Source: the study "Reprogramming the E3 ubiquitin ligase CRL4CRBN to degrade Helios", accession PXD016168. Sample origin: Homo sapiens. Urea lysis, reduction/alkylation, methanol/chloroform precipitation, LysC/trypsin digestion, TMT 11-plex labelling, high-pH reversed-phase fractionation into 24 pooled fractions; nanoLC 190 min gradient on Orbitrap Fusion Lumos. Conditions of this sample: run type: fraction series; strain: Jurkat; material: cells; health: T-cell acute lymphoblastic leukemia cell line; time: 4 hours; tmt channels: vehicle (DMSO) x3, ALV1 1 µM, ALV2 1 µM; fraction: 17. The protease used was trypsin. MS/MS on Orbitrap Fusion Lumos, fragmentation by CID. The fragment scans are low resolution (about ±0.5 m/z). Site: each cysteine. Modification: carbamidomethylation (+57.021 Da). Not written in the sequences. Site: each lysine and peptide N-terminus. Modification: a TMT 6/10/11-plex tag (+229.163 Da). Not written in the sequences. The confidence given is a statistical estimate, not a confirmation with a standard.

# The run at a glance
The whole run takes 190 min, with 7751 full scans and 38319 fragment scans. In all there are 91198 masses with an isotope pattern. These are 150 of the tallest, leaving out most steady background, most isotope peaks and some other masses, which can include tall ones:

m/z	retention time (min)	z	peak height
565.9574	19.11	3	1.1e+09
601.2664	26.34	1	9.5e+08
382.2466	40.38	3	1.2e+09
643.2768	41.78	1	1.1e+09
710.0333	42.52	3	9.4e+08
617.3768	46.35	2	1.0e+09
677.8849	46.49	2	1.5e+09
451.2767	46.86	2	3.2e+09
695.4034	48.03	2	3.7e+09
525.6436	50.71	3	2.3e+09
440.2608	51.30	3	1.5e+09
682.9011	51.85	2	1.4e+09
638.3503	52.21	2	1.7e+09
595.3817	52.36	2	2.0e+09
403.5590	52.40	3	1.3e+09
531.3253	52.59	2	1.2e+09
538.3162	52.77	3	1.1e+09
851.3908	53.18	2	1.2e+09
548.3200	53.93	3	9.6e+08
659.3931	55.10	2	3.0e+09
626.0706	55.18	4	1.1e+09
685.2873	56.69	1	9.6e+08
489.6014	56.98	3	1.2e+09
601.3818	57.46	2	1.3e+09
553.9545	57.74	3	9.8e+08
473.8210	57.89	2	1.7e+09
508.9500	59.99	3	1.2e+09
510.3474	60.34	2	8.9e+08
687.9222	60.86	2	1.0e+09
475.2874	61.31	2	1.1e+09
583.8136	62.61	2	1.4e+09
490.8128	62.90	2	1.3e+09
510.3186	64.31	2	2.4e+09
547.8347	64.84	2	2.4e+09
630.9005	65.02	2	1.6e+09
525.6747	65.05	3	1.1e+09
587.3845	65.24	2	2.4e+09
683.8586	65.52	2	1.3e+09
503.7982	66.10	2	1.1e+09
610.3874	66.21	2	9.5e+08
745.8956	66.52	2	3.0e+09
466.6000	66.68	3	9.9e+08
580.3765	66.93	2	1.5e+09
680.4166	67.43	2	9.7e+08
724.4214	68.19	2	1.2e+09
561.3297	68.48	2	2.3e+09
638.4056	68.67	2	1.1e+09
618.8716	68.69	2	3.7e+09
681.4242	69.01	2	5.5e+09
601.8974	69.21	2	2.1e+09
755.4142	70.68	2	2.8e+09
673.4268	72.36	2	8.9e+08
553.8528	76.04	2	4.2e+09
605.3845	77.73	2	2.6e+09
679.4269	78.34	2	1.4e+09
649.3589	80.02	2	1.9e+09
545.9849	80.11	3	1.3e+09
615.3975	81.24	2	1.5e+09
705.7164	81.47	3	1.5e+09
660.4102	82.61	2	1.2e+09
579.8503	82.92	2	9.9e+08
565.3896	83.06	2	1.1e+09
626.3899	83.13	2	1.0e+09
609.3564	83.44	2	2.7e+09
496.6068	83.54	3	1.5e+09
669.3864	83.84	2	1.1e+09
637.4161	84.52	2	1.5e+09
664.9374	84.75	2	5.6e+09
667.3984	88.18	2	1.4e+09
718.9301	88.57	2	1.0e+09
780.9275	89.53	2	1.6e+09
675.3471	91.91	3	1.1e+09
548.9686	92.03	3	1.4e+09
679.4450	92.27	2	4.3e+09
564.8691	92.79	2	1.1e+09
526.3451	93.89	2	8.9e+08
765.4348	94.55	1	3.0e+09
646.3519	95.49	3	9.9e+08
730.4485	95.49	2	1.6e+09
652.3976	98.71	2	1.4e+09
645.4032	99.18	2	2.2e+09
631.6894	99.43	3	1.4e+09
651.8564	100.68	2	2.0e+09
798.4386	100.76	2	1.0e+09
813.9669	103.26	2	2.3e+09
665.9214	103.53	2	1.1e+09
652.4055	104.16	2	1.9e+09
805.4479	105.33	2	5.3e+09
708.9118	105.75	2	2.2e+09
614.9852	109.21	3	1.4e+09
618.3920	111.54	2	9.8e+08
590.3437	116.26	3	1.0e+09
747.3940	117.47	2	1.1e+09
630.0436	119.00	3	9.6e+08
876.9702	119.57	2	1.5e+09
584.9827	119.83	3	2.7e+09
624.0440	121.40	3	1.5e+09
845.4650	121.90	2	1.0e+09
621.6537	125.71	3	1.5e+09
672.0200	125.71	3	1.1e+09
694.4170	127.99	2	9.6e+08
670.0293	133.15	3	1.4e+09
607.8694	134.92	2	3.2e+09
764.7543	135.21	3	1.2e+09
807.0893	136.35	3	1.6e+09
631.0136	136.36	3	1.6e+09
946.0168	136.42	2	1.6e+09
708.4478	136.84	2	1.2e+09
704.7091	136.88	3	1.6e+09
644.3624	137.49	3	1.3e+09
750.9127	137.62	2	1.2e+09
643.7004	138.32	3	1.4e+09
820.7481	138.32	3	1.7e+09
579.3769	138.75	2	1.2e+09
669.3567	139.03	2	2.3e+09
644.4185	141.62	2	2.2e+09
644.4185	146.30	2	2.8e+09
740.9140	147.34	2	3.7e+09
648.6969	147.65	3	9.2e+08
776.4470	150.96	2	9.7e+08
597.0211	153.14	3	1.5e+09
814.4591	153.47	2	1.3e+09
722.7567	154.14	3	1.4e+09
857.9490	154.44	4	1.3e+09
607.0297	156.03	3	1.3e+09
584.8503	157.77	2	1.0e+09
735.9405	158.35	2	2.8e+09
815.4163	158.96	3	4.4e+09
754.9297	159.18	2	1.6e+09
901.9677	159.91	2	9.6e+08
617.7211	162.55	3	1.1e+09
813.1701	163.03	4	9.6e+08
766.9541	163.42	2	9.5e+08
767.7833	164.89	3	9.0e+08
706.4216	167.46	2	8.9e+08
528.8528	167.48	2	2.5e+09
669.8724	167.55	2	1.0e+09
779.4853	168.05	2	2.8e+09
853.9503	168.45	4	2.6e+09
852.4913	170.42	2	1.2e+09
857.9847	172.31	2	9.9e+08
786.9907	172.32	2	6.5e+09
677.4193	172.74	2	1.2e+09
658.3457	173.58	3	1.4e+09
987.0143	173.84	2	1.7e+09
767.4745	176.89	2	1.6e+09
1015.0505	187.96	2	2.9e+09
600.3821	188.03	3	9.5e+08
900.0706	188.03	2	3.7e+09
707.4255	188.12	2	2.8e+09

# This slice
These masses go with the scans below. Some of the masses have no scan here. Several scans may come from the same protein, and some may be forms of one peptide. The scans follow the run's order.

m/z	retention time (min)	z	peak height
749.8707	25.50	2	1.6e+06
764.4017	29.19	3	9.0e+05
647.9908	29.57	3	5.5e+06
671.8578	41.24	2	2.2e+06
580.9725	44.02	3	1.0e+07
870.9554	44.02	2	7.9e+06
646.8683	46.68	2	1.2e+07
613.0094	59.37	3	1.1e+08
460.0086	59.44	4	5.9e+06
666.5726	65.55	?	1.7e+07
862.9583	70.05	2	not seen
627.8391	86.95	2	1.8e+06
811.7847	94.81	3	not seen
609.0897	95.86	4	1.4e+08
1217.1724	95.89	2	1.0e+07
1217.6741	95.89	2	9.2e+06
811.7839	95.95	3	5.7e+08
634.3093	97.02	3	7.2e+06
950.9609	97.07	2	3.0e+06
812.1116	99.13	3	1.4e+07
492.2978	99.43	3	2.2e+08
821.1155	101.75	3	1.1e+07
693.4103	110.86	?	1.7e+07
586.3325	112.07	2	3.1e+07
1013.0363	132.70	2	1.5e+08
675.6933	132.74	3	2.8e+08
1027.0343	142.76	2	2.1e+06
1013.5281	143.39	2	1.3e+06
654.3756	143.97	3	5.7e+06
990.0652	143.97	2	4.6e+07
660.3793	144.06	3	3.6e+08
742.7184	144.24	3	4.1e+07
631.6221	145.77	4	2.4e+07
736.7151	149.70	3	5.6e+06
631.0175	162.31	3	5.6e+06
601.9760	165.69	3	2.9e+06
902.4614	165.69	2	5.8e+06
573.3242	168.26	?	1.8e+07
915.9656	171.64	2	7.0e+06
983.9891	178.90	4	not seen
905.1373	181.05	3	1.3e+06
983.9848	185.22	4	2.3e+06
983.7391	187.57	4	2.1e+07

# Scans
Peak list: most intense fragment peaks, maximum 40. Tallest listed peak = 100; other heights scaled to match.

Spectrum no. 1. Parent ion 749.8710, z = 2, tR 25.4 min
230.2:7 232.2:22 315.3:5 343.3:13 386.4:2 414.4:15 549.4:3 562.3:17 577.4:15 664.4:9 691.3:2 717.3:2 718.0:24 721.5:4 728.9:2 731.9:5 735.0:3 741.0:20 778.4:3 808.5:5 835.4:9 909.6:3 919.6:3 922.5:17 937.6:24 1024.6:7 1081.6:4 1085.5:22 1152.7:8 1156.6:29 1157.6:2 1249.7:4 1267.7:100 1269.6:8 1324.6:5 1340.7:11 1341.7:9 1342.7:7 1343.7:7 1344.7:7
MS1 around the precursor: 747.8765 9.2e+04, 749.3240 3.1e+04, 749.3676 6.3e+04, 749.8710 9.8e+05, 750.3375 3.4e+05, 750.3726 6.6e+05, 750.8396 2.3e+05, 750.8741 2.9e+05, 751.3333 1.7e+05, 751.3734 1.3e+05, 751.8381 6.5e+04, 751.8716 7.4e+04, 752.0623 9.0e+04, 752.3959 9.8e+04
Sequence: LAYSGSESGADGR - high
Protein: Uncharacterized protein KIAA0930 (KIAA0930, Q6ICG6)
Fragment matches: 1267.7 is b11, 1156.6 is y12, 937.6 is b7, 232.2 is y2, 1085.5 is y11, 741.0 is p-H2O^2, 922.5 is y10, 562.3 is y6, 577.4 is b3, 414.4 is b2, 343.3 is b1, 835.4 is y9, 664.4 is b4, 1152.7 is b10, 1024.6 is b8, 808.5 is b6, 315.3 is a1, 1324.6 is b12, 721.5 is b5, 1081.6 is b9, 1249.7 is b11-H2O, 549.4 is a3, 909.6 is a7, 919.6 is b7-H2O, 778.4 is y8, 1157.6 is y12+i, 691.3 is y7, 386.4 is a2

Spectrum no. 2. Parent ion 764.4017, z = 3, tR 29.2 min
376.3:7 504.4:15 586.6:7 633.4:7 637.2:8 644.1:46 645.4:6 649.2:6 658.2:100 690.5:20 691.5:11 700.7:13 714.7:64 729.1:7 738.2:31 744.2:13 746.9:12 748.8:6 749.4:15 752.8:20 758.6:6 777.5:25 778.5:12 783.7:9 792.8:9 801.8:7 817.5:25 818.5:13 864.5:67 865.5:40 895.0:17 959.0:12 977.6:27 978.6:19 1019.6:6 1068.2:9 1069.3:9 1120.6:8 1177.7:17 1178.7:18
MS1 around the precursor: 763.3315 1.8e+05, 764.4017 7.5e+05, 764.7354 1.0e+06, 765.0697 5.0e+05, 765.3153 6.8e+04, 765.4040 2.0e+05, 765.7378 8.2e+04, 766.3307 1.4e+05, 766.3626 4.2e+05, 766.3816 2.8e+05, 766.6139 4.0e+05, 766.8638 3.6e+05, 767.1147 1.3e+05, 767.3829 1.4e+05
Sequence: SSQLGDTTTGHLSSGEQK - high
Protein: FYVE, RhoGEF and PH domain-containing protein 6 (FGD6, Q6ZV73)
Fragment matches: 658.2 is b11^2, 864.5 is y6, 714.7 is b12^2, 865.5 is y6+i, 738.2 is y12^2, 977.6 is y7, 817.5 is b6, 777.5 is y5, 690.5 is y4, 978.6 is y7+i, 1177.7 is b10, 504.4 is y2, 818.5 is b6+i, 778.5 is y5+i, 691.5 is y4+i, 637.2 is y10^2, 1120.6 is b9, 586.6 is y9^2, 801.8 is b14^2, 729.1 is y12-H2O^2, 633.4 is y3, 645.4 is b4, 1019.6 is b8

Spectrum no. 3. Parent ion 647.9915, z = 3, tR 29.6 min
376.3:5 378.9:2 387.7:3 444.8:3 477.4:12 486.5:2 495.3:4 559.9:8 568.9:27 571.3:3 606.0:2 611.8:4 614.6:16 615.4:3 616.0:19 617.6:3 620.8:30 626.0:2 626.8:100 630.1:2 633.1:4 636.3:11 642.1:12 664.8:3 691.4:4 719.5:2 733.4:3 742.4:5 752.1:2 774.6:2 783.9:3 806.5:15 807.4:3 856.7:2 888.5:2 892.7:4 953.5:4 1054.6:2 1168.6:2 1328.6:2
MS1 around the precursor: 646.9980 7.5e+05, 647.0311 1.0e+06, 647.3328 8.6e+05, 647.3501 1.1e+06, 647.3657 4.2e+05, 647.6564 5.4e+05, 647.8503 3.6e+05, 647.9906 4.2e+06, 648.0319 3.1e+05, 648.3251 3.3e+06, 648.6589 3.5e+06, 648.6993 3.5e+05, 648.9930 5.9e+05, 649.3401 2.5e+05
Sequence: VM[+15.9949]SQN[+0.9840]FTNCHTK - fairly high
Protein: Ras GTPase-activating protein-binding protein 1 (G3BP1, Q13283)
Fragment matches: 626.8 is y8^2, 568.9 is y7^2, 806.5 is b5, 477.4 is y2, 642.1 is p-H2O^3, 559.9 is y7-H2O^2, 376.3 is y1, 495.3 is y6^2, 953.5 is b6, 691.4 is b4, 783.9 is b11^2, 733.4 is b10^2, 664.8 is b9^2, 387.7 is y4^2, 444.8 is y5^2, 774.6 is y4, 1328.6 is b9, 1054.6 is b7, 486.5 is y6-H2O^2, 888.5 is y5, 1168.6 is b8

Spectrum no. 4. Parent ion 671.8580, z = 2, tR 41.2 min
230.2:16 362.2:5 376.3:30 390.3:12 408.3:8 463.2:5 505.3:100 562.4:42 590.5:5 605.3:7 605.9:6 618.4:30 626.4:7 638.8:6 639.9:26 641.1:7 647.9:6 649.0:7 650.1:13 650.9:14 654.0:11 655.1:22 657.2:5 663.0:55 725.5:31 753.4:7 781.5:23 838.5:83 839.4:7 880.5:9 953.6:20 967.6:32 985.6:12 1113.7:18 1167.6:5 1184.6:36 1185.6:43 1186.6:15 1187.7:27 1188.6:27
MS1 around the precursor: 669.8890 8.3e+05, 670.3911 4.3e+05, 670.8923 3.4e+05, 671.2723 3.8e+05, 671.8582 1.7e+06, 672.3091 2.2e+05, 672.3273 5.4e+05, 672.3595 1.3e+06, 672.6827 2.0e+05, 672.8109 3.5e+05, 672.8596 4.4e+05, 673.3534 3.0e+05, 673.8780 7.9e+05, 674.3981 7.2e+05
Sequence: CDLYGEK - high
Protein: FYVE, RhoGEF and PH domain-containing protein 6 (FGD6, Q6ZV73)
Fragment matches: 505.3 is b2 or y2, 838.5 is y5, 663.0 is p-H2O^2, 562.4 is y3, 967.6 is b6, 725.5 is y4, 618.4 is b3, 376.3 is y1, 781.5 is b4, 953.6 is y6, 390.3 is b1, 839.4 is y5+i, 753.4 is a4, 362.2 is a1, 590.5 is a3

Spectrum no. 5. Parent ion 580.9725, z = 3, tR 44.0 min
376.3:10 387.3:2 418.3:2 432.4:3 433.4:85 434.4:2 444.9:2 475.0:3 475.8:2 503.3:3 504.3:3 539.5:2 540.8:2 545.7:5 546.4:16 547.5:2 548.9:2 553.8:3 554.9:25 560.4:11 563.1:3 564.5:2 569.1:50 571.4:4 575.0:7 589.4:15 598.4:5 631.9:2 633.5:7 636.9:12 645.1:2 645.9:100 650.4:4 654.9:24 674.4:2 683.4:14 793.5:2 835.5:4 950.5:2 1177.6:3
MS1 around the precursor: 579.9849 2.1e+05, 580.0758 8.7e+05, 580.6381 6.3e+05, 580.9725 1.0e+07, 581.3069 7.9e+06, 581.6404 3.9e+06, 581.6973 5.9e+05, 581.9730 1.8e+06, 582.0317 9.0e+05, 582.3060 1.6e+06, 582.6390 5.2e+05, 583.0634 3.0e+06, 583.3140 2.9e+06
Sequence: CIM[+15.9949]GQDGTSLGK - high
Protein: Serine palmitoyltransferase 2 (SPTLC2, O15270)
Fragment matches: 645.9 is b10-H2O^2, 433.4 is y2, 554.9 is b8^2, 654.9 is b10^2, 546.4 is y3, 589.4 is b9-H2O^2, 683.4 is b11^2, 376.3 is y1, 575.0 is p-H2O^3, 633.5 is y4, 598.4 is b9^2, 650.4 is b3, 835.5 is b5, 504.3 is b7^2, 1177.6 is b9-H2O, 503.3 is b2, 434.4 is y2+i, 950.5 is b6, 674.4 is b11-H2O^2, 547.5 is y3+i

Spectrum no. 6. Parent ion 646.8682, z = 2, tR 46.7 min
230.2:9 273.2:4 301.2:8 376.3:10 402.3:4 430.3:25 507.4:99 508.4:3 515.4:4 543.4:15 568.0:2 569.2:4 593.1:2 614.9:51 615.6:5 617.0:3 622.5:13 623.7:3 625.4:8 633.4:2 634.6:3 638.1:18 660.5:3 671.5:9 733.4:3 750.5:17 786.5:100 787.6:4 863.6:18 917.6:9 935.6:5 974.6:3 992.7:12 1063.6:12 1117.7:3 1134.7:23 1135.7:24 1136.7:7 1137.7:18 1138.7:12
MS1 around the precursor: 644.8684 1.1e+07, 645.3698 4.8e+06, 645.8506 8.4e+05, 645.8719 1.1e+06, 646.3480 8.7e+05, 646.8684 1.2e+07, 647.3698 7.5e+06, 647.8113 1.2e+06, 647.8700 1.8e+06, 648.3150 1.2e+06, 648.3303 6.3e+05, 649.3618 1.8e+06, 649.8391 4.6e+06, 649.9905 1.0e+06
Sequence: AEIQDMK - high
Protein: Guided entry of tail-anchored proteins factor 1 (GET1, O00258)
Fragment matches: 786.5 is b5, 507.4 is y2, 430.3 is b2, 863.6 is y5, 638.1 is p-H2O^2, 750.5 is y4, 543.4 is b3, 622.5 is y3, 992.7 is y6, 376.3 is y1, 671.5 is b4, 917.6 is b6, 301.2 is b1, 515.4 is a3, 787.6 is b5+i, 402.3 is a2, 273.2 is a1, 733.4 is y4-NH3, 974.6 is y6-H2O, 508.4 is y2+i

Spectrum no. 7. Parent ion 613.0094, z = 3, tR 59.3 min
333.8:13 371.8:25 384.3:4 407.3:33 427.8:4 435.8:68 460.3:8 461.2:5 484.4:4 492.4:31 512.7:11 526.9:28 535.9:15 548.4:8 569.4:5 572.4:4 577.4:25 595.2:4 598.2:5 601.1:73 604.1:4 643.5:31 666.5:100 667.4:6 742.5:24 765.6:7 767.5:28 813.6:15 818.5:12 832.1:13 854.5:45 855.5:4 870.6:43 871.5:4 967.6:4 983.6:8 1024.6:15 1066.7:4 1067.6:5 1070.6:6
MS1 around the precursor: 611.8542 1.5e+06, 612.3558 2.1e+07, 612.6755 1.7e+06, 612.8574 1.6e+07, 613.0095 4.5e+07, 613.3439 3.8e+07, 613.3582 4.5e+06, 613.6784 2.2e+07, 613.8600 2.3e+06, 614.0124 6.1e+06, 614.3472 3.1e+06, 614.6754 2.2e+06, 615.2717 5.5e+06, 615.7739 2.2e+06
Sequence: AEAAAVAGLSTPGSLHR - high
Protein: Arf-GAP with GTPase, ANK repeat and PH domain-containing protein 2 (AGAP2, Q99490)
Fragment matches: 666.5 is y6, 435.8 is b8^2, 854.5 is y8, 870.6 is b8, 407.3 is y3-H2O, 643.5 is b5, 492.4 is b9^2, 526.9 is b10-H2O^2, 767.5 is y7, 371.8 is b6^2, 577.4 is b11-H2O^2, 742.5 is b6, 1024.6 is y10, 535.9 is b10^2, 813.6 is b7, 832.1 is b16^2, 333.8 is y6^2, 512.7 is y10^2, 548.4 is y11^2, 983.6 is b9, 1070.6 is b10, 667.4 is y6+i, 569.4 is y5, 598.2 is y12^2, 427.8 is y8^2, 572.4 is b4, 967.6 is y9, 384.3 is y7^2, 855.5 is y8+i, 871.5 is b8+i

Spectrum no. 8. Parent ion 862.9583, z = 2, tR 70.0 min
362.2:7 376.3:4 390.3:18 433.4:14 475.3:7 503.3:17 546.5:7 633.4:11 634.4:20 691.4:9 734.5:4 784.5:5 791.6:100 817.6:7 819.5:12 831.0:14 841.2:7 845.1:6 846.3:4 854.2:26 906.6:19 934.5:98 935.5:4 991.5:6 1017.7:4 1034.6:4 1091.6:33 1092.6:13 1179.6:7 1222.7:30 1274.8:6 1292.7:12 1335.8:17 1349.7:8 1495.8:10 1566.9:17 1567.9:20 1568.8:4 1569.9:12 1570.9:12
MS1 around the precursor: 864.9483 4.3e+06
Compared with scan 5, the neutral mass is about 15.99 Da lighter. Shared peaks include scan 5's b2, y1, y2, y3 and y4. Shifted by that mass: that scan's b3 to 634.4, b5 to 819.5, b6 to 934.5.
Sequence: CIMGQDGTSLGK - high
Protein: Serine palmitoyltransferase 2 (SPTLC2, O15270)
Fragment matches: 791.6 is y6, 934.5 is b6, 1091.6 is y9, 1222.7 is y10, 854.2 is p-H2O^2, 634.4 is b3, 906.6 is y7, 390.3 is b1, 1335.8 is y11, 503.3 is b2, 433.4 is y2, 1092.6 is b8, 1292.7 is b10, 819.5 is b5, 633.4 is y4, 691.4 is b4, 1349.7 is b11, 362.2 is a1, 546.5 is y3, 475.3 is a2, 1179.6 is b9, 1274.8 is b10-H2O, 991.5 is b7, 376.3 is y1, 935.5 is b6+i, 1034.6 is y8, 1017.7 is y8-NH3, 734.5 is y5

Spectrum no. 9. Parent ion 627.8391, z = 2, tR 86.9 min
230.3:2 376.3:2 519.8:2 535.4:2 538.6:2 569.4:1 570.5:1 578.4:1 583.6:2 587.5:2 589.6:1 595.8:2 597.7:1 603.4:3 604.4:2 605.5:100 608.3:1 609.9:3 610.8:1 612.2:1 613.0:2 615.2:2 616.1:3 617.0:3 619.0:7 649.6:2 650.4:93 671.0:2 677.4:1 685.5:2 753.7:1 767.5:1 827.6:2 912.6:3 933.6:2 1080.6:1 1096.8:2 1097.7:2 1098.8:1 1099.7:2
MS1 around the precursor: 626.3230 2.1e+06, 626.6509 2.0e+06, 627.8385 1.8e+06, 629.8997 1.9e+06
Sequence: unidentified

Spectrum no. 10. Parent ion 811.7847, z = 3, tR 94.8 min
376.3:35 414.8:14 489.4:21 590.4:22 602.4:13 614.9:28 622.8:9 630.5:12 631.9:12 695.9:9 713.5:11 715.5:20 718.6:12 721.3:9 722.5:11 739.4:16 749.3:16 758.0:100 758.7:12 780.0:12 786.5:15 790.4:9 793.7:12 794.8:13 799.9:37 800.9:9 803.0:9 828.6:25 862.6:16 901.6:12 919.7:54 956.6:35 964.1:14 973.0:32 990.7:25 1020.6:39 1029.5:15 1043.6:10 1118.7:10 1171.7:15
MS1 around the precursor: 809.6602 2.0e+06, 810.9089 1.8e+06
Sequence: TAAELLQSQGSQAGGSQTLK - high
Protein: Septin-6 (SEPTIN6, Q14141)
Fragment matches: 758.0 is b13^2, 919.7 is y7, 1020.6 is b19-H2O^2, 376.3 is y1, 956.6 is b7, 973.0 is b18^2, 614.9 is b10^2, 828.6 is b6, 990.7 is y8, 590.4 is y3, 489.4 is y2, 715.5 is b5, 739.4 is y13^2, 862.6 is y6, 1029.5 is b19^2, 786.5 is b14^2, 1171.7 is b9, 964.1 is b18-H2O^2, 602.4 is b4, 718.6 is y4, 901.6 is y7-H2O, 631.9 is y11^2, 713.5 is b12-H2O^2, 722.5 is b12^2, 1118.7 is y9, 695.9 is y12^2

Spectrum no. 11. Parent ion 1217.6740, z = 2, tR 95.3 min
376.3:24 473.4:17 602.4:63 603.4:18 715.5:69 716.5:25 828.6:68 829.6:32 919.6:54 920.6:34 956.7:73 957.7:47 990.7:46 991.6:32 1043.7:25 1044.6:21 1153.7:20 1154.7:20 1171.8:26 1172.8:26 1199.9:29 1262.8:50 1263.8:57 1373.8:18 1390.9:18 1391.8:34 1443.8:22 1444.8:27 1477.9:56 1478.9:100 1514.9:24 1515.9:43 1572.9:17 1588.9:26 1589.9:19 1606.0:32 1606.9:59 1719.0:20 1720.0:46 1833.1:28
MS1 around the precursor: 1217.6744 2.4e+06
Sequence: TAAELLQSQGSQAGGSQTLK as its M+1 isotope - high
Protein: Septin-6 (SEPTIN6, Q14141)
Fragment matches: 956.7 is b7, 715.5 is b5, 828.6 is b6, 602.4 is b4, 1477.9 is y13, 919.6 is y7, 1262.8 is y11, 957.7 is b7+i, 990.7 is y8, 920.6 is y7+i, 991.6 is y8+i, 829.6 is b6+i, 1606.0 is y14, 1171.8 is b9, 1588.9 is y14-NH3, 716.5 is b5+i, 1043.7 is b8, 376.3 is y1, 1514.9 is b13, 1443.8 is b12, 1044.6 is b8+i, 1154.7 is b9-NH3, 1719.0 is y15, 1153.7 is b9-H2O, 1589.9 is y14-NH3+i, 1390.9 is y12, 1373.8 is y12-NH3, 603.4 is b4+i, 473.4 is b3

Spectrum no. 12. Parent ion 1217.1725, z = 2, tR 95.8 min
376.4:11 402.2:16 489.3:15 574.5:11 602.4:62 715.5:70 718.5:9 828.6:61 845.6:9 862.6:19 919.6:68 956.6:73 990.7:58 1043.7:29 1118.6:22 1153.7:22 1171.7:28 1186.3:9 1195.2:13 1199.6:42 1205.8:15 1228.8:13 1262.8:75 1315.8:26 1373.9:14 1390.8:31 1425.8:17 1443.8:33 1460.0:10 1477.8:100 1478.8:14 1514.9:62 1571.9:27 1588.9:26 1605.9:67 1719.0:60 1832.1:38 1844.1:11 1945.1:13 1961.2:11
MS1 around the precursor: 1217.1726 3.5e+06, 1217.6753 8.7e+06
Same neutral mass as scan 10, in a different charge state. Recurring here: scan 10's b9, y1, y2, y4, y6, y7, y8 and y9.
Sequence: TAAELLQSQGSQAGGSQTLK - high
Protein: Septin-6 (SEPTIN6, Q14141)
Fragment matches: 1477.8 is y13, 1262.8 is y11, 956.6 is b7, 715.5 is b5, 919.6 is y7, 1605.9 is y14, 1514.9 is b13, 602.4 is b4, 828.6 is b6, 1719.0 is y15, 990.7 is y8, 1832.1 is y16, 1443.8 is b12, 1390.8 is y12, 1043.7 is b8, 1171.7 is b9, 1571.9 is b14, 1588.9 is y14-NH3, 1315.8 is b11, 1153.7 is b9-H2O, 1118.6 is y9, 862.6 is y6, 1425.8 is b12-H2O, 402.2 is b2, 489.3 is y2, 1205.8 is y10, 1478.8 is y13+i, 1373.9 is y12-NH3, 1228.8 is b10, 1945.1 is b18, 1844.1 is b17, 376.4 is y1, 574.5 is a4, 1961.2 is y17, 845.6 is y6-NH3, 718.5 is y4

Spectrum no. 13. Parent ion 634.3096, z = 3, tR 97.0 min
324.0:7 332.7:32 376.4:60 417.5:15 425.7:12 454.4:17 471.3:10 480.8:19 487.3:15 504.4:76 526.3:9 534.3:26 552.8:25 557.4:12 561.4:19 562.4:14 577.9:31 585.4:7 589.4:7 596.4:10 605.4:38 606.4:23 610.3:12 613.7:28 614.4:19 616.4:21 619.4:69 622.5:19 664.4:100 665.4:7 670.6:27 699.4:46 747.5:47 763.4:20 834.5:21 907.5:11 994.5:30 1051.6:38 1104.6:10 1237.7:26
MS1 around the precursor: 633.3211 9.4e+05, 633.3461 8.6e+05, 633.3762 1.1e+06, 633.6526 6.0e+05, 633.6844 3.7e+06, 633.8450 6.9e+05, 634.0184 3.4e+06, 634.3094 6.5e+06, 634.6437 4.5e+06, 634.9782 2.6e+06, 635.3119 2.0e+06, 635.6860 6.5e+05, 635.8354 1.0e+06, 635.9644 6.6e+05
Sequence: DTGLMSCGWCQK - high
Protein: Zinc finger and BTB domain-containing protein 10 (ZBTB10, Q96DT7)
Fragment matches: 664.4 is y3, 504.4 is y2, 619.4 is b9^2, 376.4 is y1, 747.5 is b5, 699.4 is b10^2, 1051.6 is b8, 332.7 is y3^2, 577.9 is y7^2, 994.5 is b7, 1237.7 is b9, 534.3 is y6^2, 834.5 is b6, 616.4 is b4, 763.4 is b11^2, 454.4 is y5^2, 487.3 is y2-NH3, 425.7 is y4^2, 610.3 is b9-H2O^2, 907.5 is y5, 526.3 is b8^2, 665.4 is y3+i

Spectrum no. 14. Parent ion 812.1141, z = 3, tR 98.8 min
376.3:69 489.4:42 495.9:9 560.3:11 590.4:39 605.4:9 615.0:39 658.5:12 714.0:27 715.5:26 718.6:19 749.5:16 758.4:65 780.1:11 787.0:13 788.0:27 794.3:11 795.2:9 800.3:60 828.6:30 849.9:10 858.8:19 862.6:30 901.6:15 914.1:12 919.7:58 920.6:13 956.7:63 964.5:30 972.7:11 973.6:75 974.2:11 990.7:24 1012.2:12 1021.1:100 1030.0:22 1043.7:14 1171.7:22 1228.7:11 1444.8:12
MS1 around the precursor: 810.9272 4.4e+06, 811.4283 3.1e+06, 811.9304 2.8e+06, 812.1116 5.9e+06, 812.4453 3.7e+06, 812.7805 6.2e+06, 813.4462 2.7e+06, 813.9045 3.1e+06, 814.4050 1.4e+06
Against scan 10, this peptide measures about 0.99 Da heavier. Shared peaks include that scan's b14^2, y1, y2, y3, y4, y6, y7 and y8.
Sequence: TAAELLQSQGSQ[+0.9840]AGGSQTLK - fairly high
Protein: Septin-6 (SEPTIN6, Q14141)
Fragment matches: 1021.1 is b19-H2O^2, 973.6 is b18^2, 376.3 is y1, 758.4 is b13^2, 956.7 is b7, 919.7 is y7, 489.4 is y2, 615.0 is b10^2, 590.4 is y3, 964.5 is b18-H2O^2, 828.6 is b6, 862.6 is y6, 714.0 is b12-H2O^2, 715.5 is b5, 990.7 is y8, 1171.7 is b9, 1030.0 is b19^2, 718.6 is y4, 749.5 is b13-H2O^2, 901.6 is y7-H2O, 1043.7 is b8 or y19-H2O^2, 787.0 is b14^2, 920.6 is y7+i, 658.5 is b11^2, 1444.8 is b12, 914.1 is b17-H2O^2, 1228.7 is b10, 972.7 is y8-H2O or y17-H2O^2, 560.3 is y9^2, 849.9 is b16-H2O^2, 495.9 is y8^2

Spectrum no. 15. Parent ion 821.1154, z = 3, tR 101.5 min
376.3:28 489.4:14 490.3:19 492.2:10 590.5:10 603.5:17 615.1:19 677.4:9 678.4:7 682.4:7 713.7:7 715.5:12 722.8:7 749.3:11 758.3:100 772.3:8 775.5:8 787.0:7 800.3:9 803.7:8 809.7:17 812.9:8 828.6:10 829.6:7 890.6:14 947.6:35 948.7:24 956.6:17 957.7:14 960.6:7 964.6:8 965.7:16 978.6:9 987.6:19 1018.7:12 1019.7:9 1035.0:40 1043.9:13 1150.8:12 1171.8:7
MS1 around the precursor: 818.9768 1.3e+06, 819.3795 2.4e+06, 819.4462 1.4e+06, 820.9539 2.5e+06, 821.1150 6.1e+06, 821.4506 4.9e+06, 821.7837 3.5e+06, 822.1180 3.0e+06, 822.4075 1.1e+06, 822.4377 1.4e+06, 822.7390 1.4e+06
Relative to scan 10, this peptide measures about 27.99 Da heavier. The peaks in common include that scan's b6, b7, b9, b10^2, b13^2, y1, y2 and y3. Moved by the same mass, divided by the ion's charge: scan 10's b19^2 to 1043.9, y6 to 890.6, y7 to 947.6, y8 to 1018.7.
Sequence: TAAELLQSQGSQAGGS[+27.9949]QTLK - medium; else TAAELLQSQGSQAGGSQT[+27.9949]LK - very low
The site of the modification is ambiguous.
Protein: Septin-6 (SEPTIN6, Q14141)
Fragment matches for the first candidate: 758.3 is b13^2, 947.6 is y7, 376.3 is y1, 948.7 is y7+i, 615.1 is b10^2, 956.6 is b7, 890.6 is y6, 489.4 is y2, 1043.9 is b19^2, 715.5 is b5, 1018.7 is y8, 590.5 is y3, 828.6 is b6, 1019.7 is y8+i, 1171.8 is b9, 829.6 is b6+i

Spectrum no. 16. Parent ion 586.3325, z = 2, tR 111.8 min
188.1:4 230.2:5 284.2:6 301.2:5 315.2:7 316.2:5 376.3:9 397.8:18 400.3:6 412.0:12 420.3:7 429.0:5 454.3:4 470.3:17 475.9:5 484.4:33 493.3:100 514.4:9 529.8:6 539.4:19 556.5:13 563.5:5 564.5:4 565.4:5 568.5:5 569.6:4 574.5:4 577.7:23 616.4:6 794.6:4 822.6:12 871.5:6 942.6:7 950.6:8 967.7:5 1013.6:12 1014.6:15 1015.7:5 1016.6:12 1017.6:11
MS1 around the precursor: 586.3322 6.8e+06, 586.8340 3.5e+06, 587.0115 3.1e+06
Sequence: AVRPWQW - high
Protein: Phosphoribosylformylglycinamidine synthase (PFAS, O15067)
Fragment matches: 484.4 is b6^2, 577.7 is p-H2O^2, 539.4 is b3-NH3, 556.5 is b3, 822.6 is b5-NH3, 950.6 is b6-NH3, 315.2 is y2-H2O, 616.4 is y4, 871.5 is y6, 400.3 is b2, 967.7 is b6, 301.2 is b1, 188.1 is y1-NH3

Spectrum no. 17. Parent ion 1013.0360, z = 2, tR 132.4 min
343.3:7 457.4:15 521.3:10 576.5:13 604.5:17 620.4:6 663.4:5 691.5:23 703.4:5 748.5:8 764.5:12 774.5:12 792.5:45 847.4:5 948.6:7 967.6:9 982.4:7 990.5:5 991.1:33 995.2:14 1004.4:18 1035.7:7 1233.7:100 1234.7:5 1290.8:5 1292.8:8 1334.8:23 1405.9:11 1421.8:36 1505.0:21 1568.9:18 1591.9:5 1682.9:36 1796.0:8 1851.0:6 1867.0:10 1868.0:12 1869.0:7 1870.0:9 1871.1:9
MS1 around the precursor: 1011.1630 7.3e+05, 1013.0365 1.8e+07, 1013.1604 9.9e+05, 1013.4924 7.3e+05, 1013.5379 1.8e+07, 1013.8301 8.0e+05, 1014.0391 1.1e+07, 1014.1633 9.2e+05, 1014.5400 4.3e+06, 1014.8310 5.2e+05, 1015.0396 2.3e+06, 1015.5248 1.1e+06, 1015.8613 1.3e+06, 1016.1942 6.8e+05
Sequence: LNFSTPTSTNIVSVCR - high
Protein: Phosphoribosylformylglycinamidine synthase (PFAS, O15067)
Fragment matches: 1233.7 is y11, 792.5 is b5, 1421.8 is y13, 1682.9 is y15, 1334.8 is y12, 691.5 is b4, 1505.0 is b12, 1004.4 is p-H2O^2, 1568.9 is y14, 604.5 is b3, 457.4 is b2, 576.5 is a3, 764.5 is a5, 774.5 is b5-H2O, 1405.9 is b11, 521.3 is y4, 1292.8 is b10, 343.3 is b1, 1035.7 is y9, 948.6 is y8, 1851.0 is b15, 620.4 is y5, 1591.9 is b13, 663.4 is a4, 847.4 is y7, 1234.7 is y11+i, 990.5 is b7

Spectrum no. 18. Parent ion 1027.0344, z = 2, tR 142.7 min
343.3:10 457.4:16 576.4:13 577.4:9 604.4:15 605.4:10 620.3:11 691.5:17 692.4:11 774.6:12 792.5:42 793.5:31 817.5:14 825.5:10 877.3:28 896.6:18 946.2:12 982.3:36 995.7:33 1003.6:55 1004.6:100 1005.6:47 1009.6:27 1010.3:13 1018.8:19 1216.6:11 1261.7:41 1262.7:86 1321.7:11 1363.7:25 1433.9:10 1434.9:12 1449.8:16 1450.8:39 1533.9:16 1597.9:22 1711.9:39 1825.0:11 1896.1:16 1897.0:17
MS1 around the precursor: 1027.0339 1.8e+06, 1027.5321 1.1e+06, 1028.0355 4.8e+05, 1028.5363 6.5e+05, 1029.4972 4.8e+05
Sequence: LNFSTPT[+27.9949]STNIVSVCR - very low; else LNFSTPTS[+27.9949]TNIVSVCR - very low; else LNFSTPTST[+27.9949]NIVSVCR - very low
The site of the modification is ambiguous.
Protein: Phosphoribosylformylglycinamidine synthase (PFAS, O15067), if the peptide is right
Fragment matches for the first candidate: 792.5 is b5, 1261.7 is y11, 691.5 is b4, 1449.8 is y13, 457.4 is b2, 604.4 is b3, 576.4 is a3, 774.6 is b5-H2O, 620.3 is y5, 1433.9 is b11, 343.3 is b1

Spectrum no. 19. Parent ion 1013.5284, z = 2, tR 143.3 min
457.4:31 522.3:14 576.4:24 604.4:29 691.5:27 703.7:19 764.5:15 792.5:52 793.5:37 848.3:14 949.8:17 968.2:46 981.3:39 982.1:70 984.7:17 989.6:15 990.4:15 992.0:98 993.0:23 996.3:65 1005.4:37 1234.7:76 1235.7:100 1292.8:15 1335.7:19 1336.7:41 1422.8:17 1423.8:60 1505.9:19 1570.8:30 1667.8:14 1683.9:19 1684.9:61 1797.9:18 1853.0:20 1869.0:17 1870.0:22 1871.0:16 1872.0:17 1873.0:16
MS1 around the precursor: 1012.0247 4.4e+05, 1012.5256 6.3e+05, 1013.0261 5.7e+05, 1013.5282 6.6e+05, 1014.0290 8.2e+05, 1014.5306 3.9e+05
Compared with scan 17, the neutral mass is about 0.98 Da heavier. The peaks in common include scan 17's b2, b3, b4 and b5.
Sequence: LNFSTPTSTN[+0.9840]IVSVCR - fairly high
Protein: Phosphoribosylformylglycinamidine synthase (PFAS, O15067)
Fragment matches: 1234.7 is y11, 792.5 is b5, 457.4 is b2, 604.4 is b3, 691.5 is b4, 576.4 is a3, 1335.7 is y12, 1683.9 is y15, 1505.9 is b12, 1422.8 is y13, 764.5 is a5, 848.3 is y7

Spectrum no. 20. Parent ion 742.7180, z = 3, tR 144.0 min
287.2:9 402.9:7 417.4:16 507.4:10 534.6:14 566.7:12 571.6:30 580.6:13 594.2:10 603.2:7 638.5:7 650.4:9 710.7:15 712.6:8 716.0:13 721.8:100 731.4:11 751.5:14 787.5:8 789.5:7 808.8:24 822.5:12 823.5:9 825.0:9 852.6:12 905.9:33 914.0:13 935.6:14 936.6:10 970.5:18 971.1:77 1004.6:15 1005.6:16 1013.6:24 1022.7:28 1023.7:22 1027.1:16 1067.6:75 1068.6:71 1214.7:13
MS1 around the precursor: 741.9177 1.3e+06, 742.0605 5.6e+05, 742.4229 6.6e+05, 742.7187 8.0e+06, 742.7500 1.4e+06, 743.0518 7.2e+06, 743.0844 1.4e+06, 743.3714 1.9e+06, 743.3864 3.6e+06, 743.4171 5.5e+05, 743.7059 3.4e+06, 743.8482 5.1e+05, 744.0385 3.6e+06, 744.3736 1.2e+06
Sequence: ISAYSALSHPYFQDLER - high
Protein: Cyclin-dependent kinase 6 (CDK6, Q00534)
Fragment matches: 1067.6 is y8, 905.9 is b14^2, 571.6 is b9-H2O^2, 1022.7 is b8, 1023.7 is b8+i, 970.5 is y7, 417.4 is y3, 1004.6 is b8-H2O, 710.7 is b11^2, 935.6 is b7, 534.6 is y8^2, 751.5 is b5, 580.6 is b9^2, 822.5 is b6, 936.6 is b7+i, 287.2 is y2-NH3, 789.5 is y6-H2O, 603.2 is y9^2

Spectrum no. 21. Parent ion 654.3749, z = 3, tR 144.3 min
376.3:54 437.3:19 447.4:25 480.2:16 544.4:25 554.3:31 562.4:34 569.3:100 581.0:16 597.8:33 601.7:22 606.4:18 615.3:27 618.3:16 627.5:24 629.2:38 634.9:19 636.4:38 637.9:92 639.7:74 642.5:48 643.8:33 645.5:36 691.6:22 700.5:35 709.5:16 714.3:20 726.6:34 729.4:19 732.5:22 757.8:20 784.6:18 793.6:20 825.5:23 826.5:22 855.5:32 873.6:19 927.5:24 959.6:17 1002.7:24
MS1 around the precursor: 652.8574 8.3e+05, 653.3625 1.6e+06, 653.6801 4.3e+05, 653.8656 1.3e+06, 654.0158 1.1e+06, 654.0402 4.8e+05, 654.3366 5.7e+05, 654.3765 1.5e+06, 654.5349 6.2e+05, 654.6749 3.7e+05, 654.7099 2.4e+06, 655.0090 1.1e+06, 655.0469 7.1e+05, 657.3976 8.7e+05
Sequence: AVVQVFEGTS[-18.0106]GIDAK - medium; else AVVQVFEGT[-18.0106]SGIDAK - very low
The site of the modification is ambiguous.
Protein: V-type proton ATPase subunit B, brain isoform (ATP6V1B2, P21281)
Fragment matches for the first candidate: 376.3 is y1, 700.5 is b12^2, 726.6 is b5, 562.4 is y3, 643.8 is b11^2, 615.3 is b10^2, 544.4 is y3-H2O, 447.4 is y2, 627.5 is b4, 1002.7 is b7, 691.6 is b12-H2O^2, 732.5 is y5, 757.8 is b13^2, 793.6 is b14^2, 873.6 is b6, 634.9 is b11-H2O^2, 606.4 is b10-H2O^2, 784.6 is b14-H2O^2 or y6-NH3, 959.6 is y8, 480.2 is y8^2, 581.0 is b9^2, 709.5 is b5-NH3, 618.3 is y10^2

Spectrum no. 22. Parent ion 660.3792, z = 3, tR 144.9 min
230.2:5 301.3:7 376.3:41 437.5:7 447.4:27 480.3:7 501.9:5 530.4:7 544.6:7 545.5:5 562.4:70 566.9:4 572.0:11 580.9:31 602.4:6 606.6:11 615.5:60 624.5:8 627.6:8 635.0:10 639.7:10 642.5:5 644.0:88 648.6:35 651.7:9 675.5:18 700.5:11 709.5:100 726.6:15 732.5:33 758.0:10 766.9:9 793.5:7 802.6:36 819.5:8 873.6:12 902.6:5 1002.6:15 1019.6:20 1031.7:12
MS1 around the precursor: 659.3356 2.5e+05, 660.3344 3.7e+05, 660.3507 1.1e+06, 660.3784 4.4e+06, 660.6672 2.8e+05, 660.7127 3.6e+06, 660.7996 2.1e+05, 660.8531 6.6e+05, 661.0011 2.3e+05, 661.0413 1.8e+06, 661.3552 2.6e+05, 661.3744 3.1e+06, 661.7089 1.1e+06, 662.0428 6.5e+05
Sequence: AVVQVFEGTSGIDAK - high
Protein: V-type proton ATPase subunit B, brain isoform (ATP6V1B2, P21281)
Fragment matches: 709.5 is b12^2, 644.0 is b11-H2O^2, 562.4 is y3, 615.5 is b10-H2O^2, 376.3 is y1, 802.6 is b14^2, 732.5 is y5, 580.9 is b9^2, 447.4 is y2, 675.5 is y4, 1002.6 is b7, 726.6 is b5, 1031.7 is a8, 873.6 is b6, 700.5 is b12-H2O^2, 572.0 is b9-H2O^2, 758.0 is b13-H2O^2, 766.9 is b13^2, 627.6 is y10^2 or b4, 624.5 is b10^2, 819.5 is y6, 793.5 is b14-H2O^2, 480.3 is y8-H2O^2, 530.4 is b8^2, 301.3 is b1, 437.5 is b6^2, 501.9 is b7^2, 902.6 is y7-H2O

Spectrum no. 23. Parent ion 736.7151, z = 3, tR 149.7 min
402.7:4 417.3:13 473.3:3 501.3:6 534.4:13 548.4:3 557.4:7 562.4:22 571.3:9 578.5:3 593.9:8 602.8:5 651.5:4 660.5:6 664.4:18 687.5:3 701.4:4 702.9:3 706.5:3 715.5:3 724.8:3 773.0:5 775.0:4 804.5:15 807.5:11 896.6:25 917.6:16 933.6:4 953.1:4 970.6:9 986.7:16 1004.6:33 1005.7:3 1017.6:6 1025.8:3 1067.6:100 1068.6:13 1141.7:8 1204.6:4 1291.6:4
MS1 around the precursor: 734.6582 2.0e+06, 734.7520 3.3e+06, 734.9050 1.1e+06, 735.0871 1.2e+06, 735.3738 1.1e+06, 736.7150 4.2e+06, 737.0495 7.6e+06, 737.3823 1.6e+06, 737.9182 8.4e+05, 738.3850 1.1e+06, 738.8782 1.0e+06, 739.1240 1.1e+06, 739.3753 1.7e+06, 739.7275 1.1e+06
Compared with scan 20, this peptide measures about 18.01 Da lighter. The peaks in common include scan 20's y3, y7, y8, y8^2 and y9^2. Shifted by that mass, divided by the ion's charge: that scan's b6 to 804.5, b7 to 917.6, b8 to 1004.6, b9^2 to 571.3, b11^2 to 701.4.
Sequence: ISAYS[-18.0106]ALSHPYFQDLER - fairly high
Protein: Cyclin-dependent kinase 6 (CDK6, Q00534)
Fragment matches: 1067.6 is y8, 1004.6 is b8, 896.6 is b14^2, 562.4 is b9-H2O^2, 664.4 is b4, 917.6 is b7, 986.7 is b8-H2O, 804.5 is b6, 534.4 is y8^2, 1068.6 is y8+i, 417.3 is y3, 807.5 is y6, 970.6 is y7, 571.3 is b9^2, 1141.7 is b9, 593.9 is y9-H2O^2 or y15^3, 1017.6 is b16^2, 660.5 is y5, 501.3 is b3, 602.8 is y9^2, 773.0 is y13^2, 1204.6 is y9, 933.6 is y16^2, 953.1 is b15^2, 1291.6 is y10, 701.4 is b11^2, 775.0 is b12^2, 1005.7 is b8+i, 715.5 is b5-H2O, 473.3 is a3, 702.9 is y11^2

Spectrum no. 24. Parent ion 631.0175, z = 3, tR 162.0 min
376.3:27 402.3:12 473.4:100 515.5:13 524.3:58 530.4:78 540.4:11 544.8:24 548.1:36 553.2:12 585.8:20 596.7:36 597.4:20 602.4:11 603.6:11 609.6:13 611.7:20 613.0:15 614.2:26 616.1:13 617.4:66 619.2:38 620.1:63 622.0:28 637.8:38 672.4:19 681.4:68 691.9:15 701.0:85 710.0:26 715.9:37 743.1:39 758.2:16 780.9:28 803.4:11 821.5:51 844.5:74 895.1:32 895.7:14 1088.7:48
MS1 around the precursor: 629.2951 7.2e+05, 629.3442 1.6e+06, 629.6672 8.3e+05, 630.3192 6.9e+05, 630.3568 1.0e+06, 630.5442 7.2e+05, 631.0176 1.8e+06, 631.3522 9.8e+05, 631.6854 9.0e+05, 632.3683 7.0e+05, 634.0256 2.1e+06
Sequence: VLEDGTPFWSGPK - high
Protein: Ubiquitin-like modifier-activating enzyme 7 (UBA7, P41226)
Fragment matches: 473.4 is y2, 701.0 is b11-H2O^2, 530.4 is y3, 844.5 is b6, 681.4 is b10^2, 617.4 is y4, 524.3 is y7^2, 1088.7 is b8, 637.8 is b9^2, 376.3 is y1, 710.0 is b11^2, 544.8 is b8^2, 672.4 is b10-H2O^2, 515.5 is y7-H2O^2, 402.3 is y5^2, 603.6 is y9^2, 803.4 is y5

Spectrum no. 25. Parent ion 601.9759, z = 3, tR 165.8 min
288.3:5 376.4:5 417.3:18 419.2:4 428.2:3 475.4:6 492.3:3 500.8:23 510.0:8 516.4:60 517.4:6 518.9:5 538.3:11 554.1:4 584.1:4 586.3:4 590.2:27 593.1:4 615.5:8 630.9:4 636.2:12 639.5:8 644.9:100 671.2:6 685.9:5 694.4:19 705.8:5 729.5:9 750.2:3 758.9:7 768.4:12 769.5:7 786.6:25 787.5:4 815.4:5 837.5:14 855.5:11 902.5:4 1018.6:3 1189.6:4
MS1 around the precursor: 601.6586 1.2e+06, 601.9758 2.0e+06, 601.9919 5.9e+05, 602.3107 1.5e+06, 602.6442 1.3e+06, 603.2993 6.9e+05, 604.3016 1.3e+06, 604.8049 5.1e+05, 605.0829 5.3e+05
Sequence: DFFQ[+0.9840]SYGNVVELR - high
Protein: Ras GTPase-activating protein-binding protein 1 (G3BP1, Q13283)
Fragment matches: 644.9 is b9^2, 516.4 is y4, 786.6 is y7, 500.8 is b6-H2O^2, 694.4 is b10^2, 417.3 is y3, 837.5 is b5-H2O, 768.4 is b4, 855.5 is b5, 538.3 is b7^2, 729.5 is y6, 510.0 is b6^2 or y9-H2O^2, 615.5 is y5, 639.5 is b3, 758.9 is b11^2, 517.4 is y4+i, 475.4 is y8^2, 518.9 is y9^2, 815.4 is b12^2, 288.3 is y2, 787.5 is y7+i, 1189.6 is b8, 586.3 is b8-H2O^2, 492.3 is b2

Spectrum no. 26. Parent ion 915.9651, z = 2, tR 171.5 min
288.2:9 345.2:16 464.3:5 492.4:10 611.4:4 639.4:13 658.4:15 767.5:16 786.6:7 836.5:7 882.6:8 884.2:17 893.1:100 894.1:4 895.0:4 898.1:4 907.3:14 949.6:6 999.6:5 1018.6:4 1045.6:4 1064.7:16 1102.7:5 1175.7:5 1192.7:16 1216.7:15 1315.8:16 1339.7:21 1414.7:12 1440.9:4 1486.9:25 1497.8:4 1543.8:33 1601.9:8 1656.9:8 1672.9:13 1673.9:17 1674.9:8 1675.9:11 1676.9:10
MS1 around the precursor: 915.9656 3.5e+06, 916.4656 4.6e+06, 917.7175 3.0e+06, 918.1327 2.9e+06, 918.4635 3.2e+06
Compared with scan 25, this peptide measures about 27.01 Da heavier. Recurring here: scan 25's b2, b3, y2 and y7. Moved by the same mass: that scan's b5 to 882.6, b8 to 1216.7.
Sequence: DFFQS[+27.9949]YGNVVELR - fairly high
Protein: Ras GTPase-activating protein-binding protein 1 (G3BP1, Q13283)
Fragment matches: 1543.8 is b11, 1486.9 is y12, 1339.7 is y11, 1192.7 is y10, 345.2 is b1, 1064.7 is y9, 1315.8 is b9, 767.5 is b4, 1216.7 is b8, 907.3 is p-H2O^2, 639.4 is b3, 1414.7 is b10, 492.4 is b2, 288.2 is y2, 1656.9 is b12, 882.6 is b5, 786.6 is y7, 949.6 is y8, 1102.7 is b7, 464.3 is a2, 1175.7 is y10-NH3, 611.4 is a3, 1045.6 is b6

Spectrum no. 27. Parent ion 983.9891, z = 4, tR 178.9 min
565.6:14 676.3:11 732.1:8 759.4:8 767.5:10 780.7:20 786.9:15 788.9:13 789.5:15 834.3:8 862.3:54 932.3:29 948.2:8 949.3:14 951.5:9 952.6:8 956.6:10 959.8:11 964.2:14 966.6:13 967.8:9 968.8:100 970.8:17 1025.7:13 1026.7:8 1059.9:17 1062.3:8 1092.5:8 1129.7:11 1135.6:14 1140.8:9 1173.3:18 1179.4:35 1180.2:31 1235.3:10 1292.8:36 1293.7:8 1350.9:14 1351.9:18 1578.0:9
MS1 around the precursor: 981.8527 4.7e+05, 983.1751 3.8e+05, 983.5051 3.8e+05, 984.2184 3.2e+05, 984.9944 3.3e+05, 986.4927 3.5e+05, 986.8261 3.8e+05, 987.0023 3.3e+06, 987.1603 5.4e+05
Sequence: M[+15.9949]TEQHFPHPIQSFSPESMPEPLN[+0.9840]GPINILGEGR - very low; else MTEQHFPHPIQSFSPESM[+15.9949]PEPLN[+0.9840]GPINILGEGR - very low
The site of the modification is ambiguous.
Protein: Phosphoribosylformylglycinamidine synthase (PFAS, O15067), if the peptide is right
Fragment matches for the first candidate: 968.8 is y9, 1179.4 is b18^2, 1350.9 is y13 or b9, 1025.7 is y10, 676.3 is b9^2 or y13^2, 1140.8 is y11, 948.2 is b14-H2O^2, 1026.7 is y10+i

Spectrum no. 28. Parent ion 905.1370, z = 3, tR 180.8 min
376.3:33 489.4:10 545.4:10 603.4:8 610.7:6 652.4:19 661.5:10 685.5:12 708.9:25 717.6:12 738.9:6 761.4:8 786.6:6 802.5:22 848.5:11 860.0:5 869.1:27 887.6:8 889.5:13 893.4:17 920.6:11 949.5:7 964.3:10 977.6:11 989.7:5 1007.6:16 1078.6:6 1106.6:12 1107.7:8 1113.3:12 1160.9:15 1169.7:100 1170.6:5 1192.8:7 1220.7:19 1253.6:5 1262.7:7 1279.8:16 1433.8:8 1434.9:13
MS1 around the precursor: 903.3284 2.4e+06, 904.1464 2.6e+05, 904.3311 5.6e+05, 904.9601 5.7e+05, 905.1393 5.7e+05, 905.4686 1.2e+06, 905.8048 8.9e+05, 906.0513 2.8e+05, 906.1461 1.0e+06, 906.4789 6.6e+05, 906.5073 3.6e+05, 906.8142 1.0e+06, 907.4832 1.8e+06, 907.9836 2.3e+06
Sequence: EMPQSFSAITLSNTEMNNIK - high
Protein: Aprataxin and PNK-like factor (APLF, Q8IW19)
Fragment matches: 1169.7 is b19^2, 376.3 is y1, 869.1 is b14^2, 708.9 is b11-H2O^2, 802.5 is b5, 652.4 is b10-H2O^2, 1220.7 is b9, 1279.8 is y9, 1160.9 is b19-H2O^2, 1434.9 is b11, 717.6 is y4, 848.5 is y5, 977.6 is y6, 661.5 is b10^2, 489.4 is y2, 761.4 is b12^2, 603.4 is y3, 1192.8 is y8, 1262.7 is y9-NH3, 949.5 is b6, 1078.6 is y7, 860.0 is b14-H2O^2

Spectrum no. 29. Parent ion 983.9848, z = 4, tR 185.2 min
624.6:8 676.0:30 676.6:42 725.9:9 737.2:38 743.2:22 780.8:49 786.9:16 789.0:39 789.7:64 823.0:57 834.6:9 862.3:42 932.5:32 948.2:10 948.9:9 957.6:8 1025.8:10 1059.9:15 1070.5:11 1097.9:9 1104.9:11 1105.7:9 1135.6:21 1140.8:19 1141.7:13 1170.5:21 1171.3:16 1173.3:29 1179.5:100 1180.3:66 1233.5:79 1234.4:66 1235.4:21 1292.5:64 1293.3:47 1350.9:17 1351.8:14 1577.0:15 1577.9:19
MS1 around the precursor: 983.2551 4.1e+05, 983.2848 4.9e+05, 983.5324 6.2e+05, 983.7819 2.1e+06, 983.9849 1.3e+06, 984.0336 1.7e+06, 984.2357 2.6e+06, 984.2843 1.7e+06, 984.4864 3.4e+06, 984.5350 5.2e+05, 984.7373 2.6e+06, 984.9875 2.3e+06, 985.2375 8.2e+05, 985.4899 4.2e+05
Sequence: MTEQHFPHPIQSFSPESM[+15.9949]PEPLN[+0.9840]GPINILGEGR - low; else M[+15.9949]TEQHFPHPIQSFSPESMPEPLN[+0.9840]GPINILGEGR - very low
The site of the modification is ambiguous.
Protein: Phosphoribosylformylglycinamidine synthase (PFAS, O15067)
Fragment matches for the first candidate: 1179.5 is y22^2 or b18^2, 1292.5 is b20^2, 862.3 is y16^2, 676.0 is y13^2, 1140.8 is y11, 1577.9 is y15+i, 1350.9 is y13, 1577.0 is y15, 1351.8 is y13+i, 1141.7 is y11+i, 1025.8 is y10, 948.9 is b14^2

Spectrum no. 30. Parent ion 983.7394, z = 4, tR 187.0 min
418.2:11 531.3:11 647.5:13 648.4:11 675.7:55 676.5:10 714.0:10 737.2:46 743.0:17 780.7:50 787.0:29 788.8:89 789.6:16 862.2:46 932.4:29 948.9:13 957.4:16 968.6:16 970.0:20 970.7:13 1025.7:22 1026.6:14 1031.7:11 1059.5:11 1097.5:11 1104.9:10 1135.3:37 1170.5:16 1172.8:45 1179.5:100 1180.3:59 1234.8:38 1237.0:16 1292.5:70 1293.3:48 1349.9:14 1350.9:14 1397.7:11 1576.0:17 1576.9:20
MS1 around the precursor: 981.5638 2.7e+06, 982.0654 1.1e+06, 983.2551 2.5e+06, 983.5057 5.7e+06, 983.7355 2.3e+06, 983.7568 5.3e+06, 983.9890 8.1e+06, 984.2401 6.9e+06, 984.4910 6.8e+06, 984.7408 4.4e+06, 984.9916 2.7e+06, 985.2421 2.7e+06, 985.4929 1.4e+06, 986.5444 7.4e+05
Sequence: MTEQHFPHPIQSFSPESM[+15.9949]PEPLNGPINILGEGR - low; else M[+15.9949]TEQHFPHPIQSFSPESMPEPLNGPINILGEGR - low
The site of the modification is ambiguous.
Protein: Phosphoribosylformylglycinamidine synthase (PFAS, O15067)
Fragment matches for the first candidate: 1179.5 is y22^2 or b18^2, 788.8 is b11^2 or y15^2, 1292.5 is b20^2, 675.7 is y13^2, 862.2 is y16^2, 1025.7 is y10, 970.0 is y18^2 or b23^3, 1576.0 is y15 or b11, 968.6 is y9, 1349.9 is y13, 1026.6 is y10+i, 1350.9 is y13+i, 531.3 is y5, 418.2 is y4

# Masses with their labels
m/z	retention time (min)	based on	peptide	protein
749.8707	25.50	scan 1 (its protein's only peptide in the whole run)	LAYSGSESGADGR	KIAA0930 (rests on one peptide)
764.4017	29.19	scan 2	SSQLGDTTTGHLSSGEQK	FGD6
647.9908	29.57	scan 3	VM[+15.9949]SQN[+0.9840]FTNCHTK	G3BP1
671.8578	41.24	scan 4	CDLYGEK	FGD6
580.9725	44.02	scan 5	CIM[+15.9949]GQDGTSLGK	SPTLC2
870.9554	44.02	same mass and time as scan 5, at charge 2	CIM[+15.9949]GQDGTSLGK	SPTLC2
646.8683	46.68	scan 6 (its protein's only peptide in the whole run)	AEIQDMK	GET1 (rests on one peptide)
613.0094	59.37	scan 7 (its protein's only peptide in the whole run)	AEAAAVAGLSTPGSLHR	AGAP2 (rests on one peptide)
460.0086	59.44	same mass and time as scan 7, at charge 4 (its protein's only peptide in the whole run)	AEAAAVAGLSTPGSLHR	AGAP2 (rests on one peptide)
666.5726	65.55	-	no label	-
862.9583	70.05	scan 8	CIMGQDGTSLGK	SPTLC2
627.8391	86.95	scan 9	no label	-
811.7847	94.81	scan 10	TAAELLQSQGSQAGGSQTLK	SEPTIN6
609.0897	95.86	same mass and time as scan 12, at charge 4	TAAELLQSQGSQAGGSQTLK	SEPTIN6
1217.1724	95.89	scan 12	TAAELLQSQGSQAGGSQTLK	SEPTIN6
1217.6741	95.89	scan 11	TAAELLQSQGSQAGGSQTLK as its M+1 isotope	SEPTIN6
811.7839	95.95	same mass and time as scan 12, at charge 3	TAAELLQSQGSQAGGSQTLK	SEPTIN6
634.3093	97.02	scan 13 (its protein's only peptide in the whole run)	DTGLMSCGWCQK	ZBTB10 (rests on one peptide)
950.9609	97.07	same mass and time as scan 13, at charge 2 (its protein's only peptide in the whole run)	DTGLMSCGWCQK	ZBTB10 (rests on one peptide)
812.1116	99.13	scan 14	TAAELLQSQGSQ[+0.9840]AGGSQTLK	SEPTIN6
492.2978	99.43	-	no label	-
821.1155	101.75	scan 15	TAAELLQSQGSQAGGS[+27.9949]QTLK (site uncertain)	SEPTIN6
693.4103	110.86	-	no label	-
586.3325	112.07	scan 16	AVRPWQW	PFAS
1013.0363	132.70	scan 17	LNFSTPTSTNIVSVCR	PFAS
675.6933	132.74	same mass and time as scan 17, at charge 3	LNFSTPTSTNIVSVCR	PFAS
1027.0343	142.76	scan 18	LNFSTPT[+27.9949]STNIVSVCR (only a guess)	PFAS, if the peptide is right
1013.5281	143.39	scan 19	LNFSTPTSTN[+0.9840]IVSVCR	PFAS
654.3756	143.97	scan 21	AVVQVFEGTS[-18.0106]GIDAK (site uncertain)	ATP6V1B2
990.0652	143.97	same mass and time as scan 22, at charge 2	AVVQVFEGTSGIDAK	ATP6V1B2
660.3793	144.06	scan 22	AVVQVFEGTSGIDAK	ATP6V1B2
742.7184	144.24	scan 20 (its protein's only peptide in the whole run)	ISAYSALSHPYFQDLER	CDK6 (rests on one peptide)
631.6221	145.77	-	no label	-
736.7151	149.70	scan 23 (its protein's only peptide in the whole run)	ISAYS[-18.0106]ALSHPYFQDLER	CDK6 (rests on one peptide)
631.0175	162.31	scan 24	VLEDGTPFWSGPK	UBA7
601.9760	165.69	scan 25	DFFQ[+0.9840]SYGNVVELR	G3BP1
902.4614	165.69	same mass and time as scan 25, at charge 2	DFFQ[+0.9840]SYGNVVELR	G3BP1
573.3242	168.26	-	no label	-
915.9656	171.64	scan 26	DFFQS[+27.9949]YGNVVELR	G3BP1
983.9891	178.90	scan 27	M[+15.9949]TEQHFPHPIQSFSPESMPEPLN[+0.9840]GPINILGEGR (only a guess)	PFAS, if the peptide is right
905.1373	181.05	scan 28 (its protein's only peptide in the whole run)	EMPQSFSAITLSNTEMNNIK	APLF (rests on one peptide)
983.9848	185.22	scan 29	MTEQHFPHPIQSFSPESM[+15.9949]PEPLN[+0.9840]GPINILGEGR (site uncertain)	PFAS
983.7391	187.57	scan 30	MTEQHFPHPIQSFSPESM[+15.9949]PEPLNGPINILGEGR (site uncertain)	PFAS

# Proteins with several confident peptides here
- Scans 2 and 4: 2 peptides of FYVE, RhoGEF and PH domain-containing protein 6 (FGD6, Q6ZV73). These scans cover residues 159-165 and 651-668 of its 1430 residues.
- Scans 3, 25 and 26: 2 peptides of Ras GTPase-activating protein-binding protein 1 (G3BP1, Q13283). These scans cover residues 65-76 and 358-370 of its 466 residues.
- Scans 16, 17, 19, 29 and 30: 3 peptides of Phosphoribosylformylglycinamidine synthase (PFAS, O15067). These scans cover residues 94-109, 149-181 and 1301-1307 of its 1338 residues. Scans 18 and 27 may belong here too.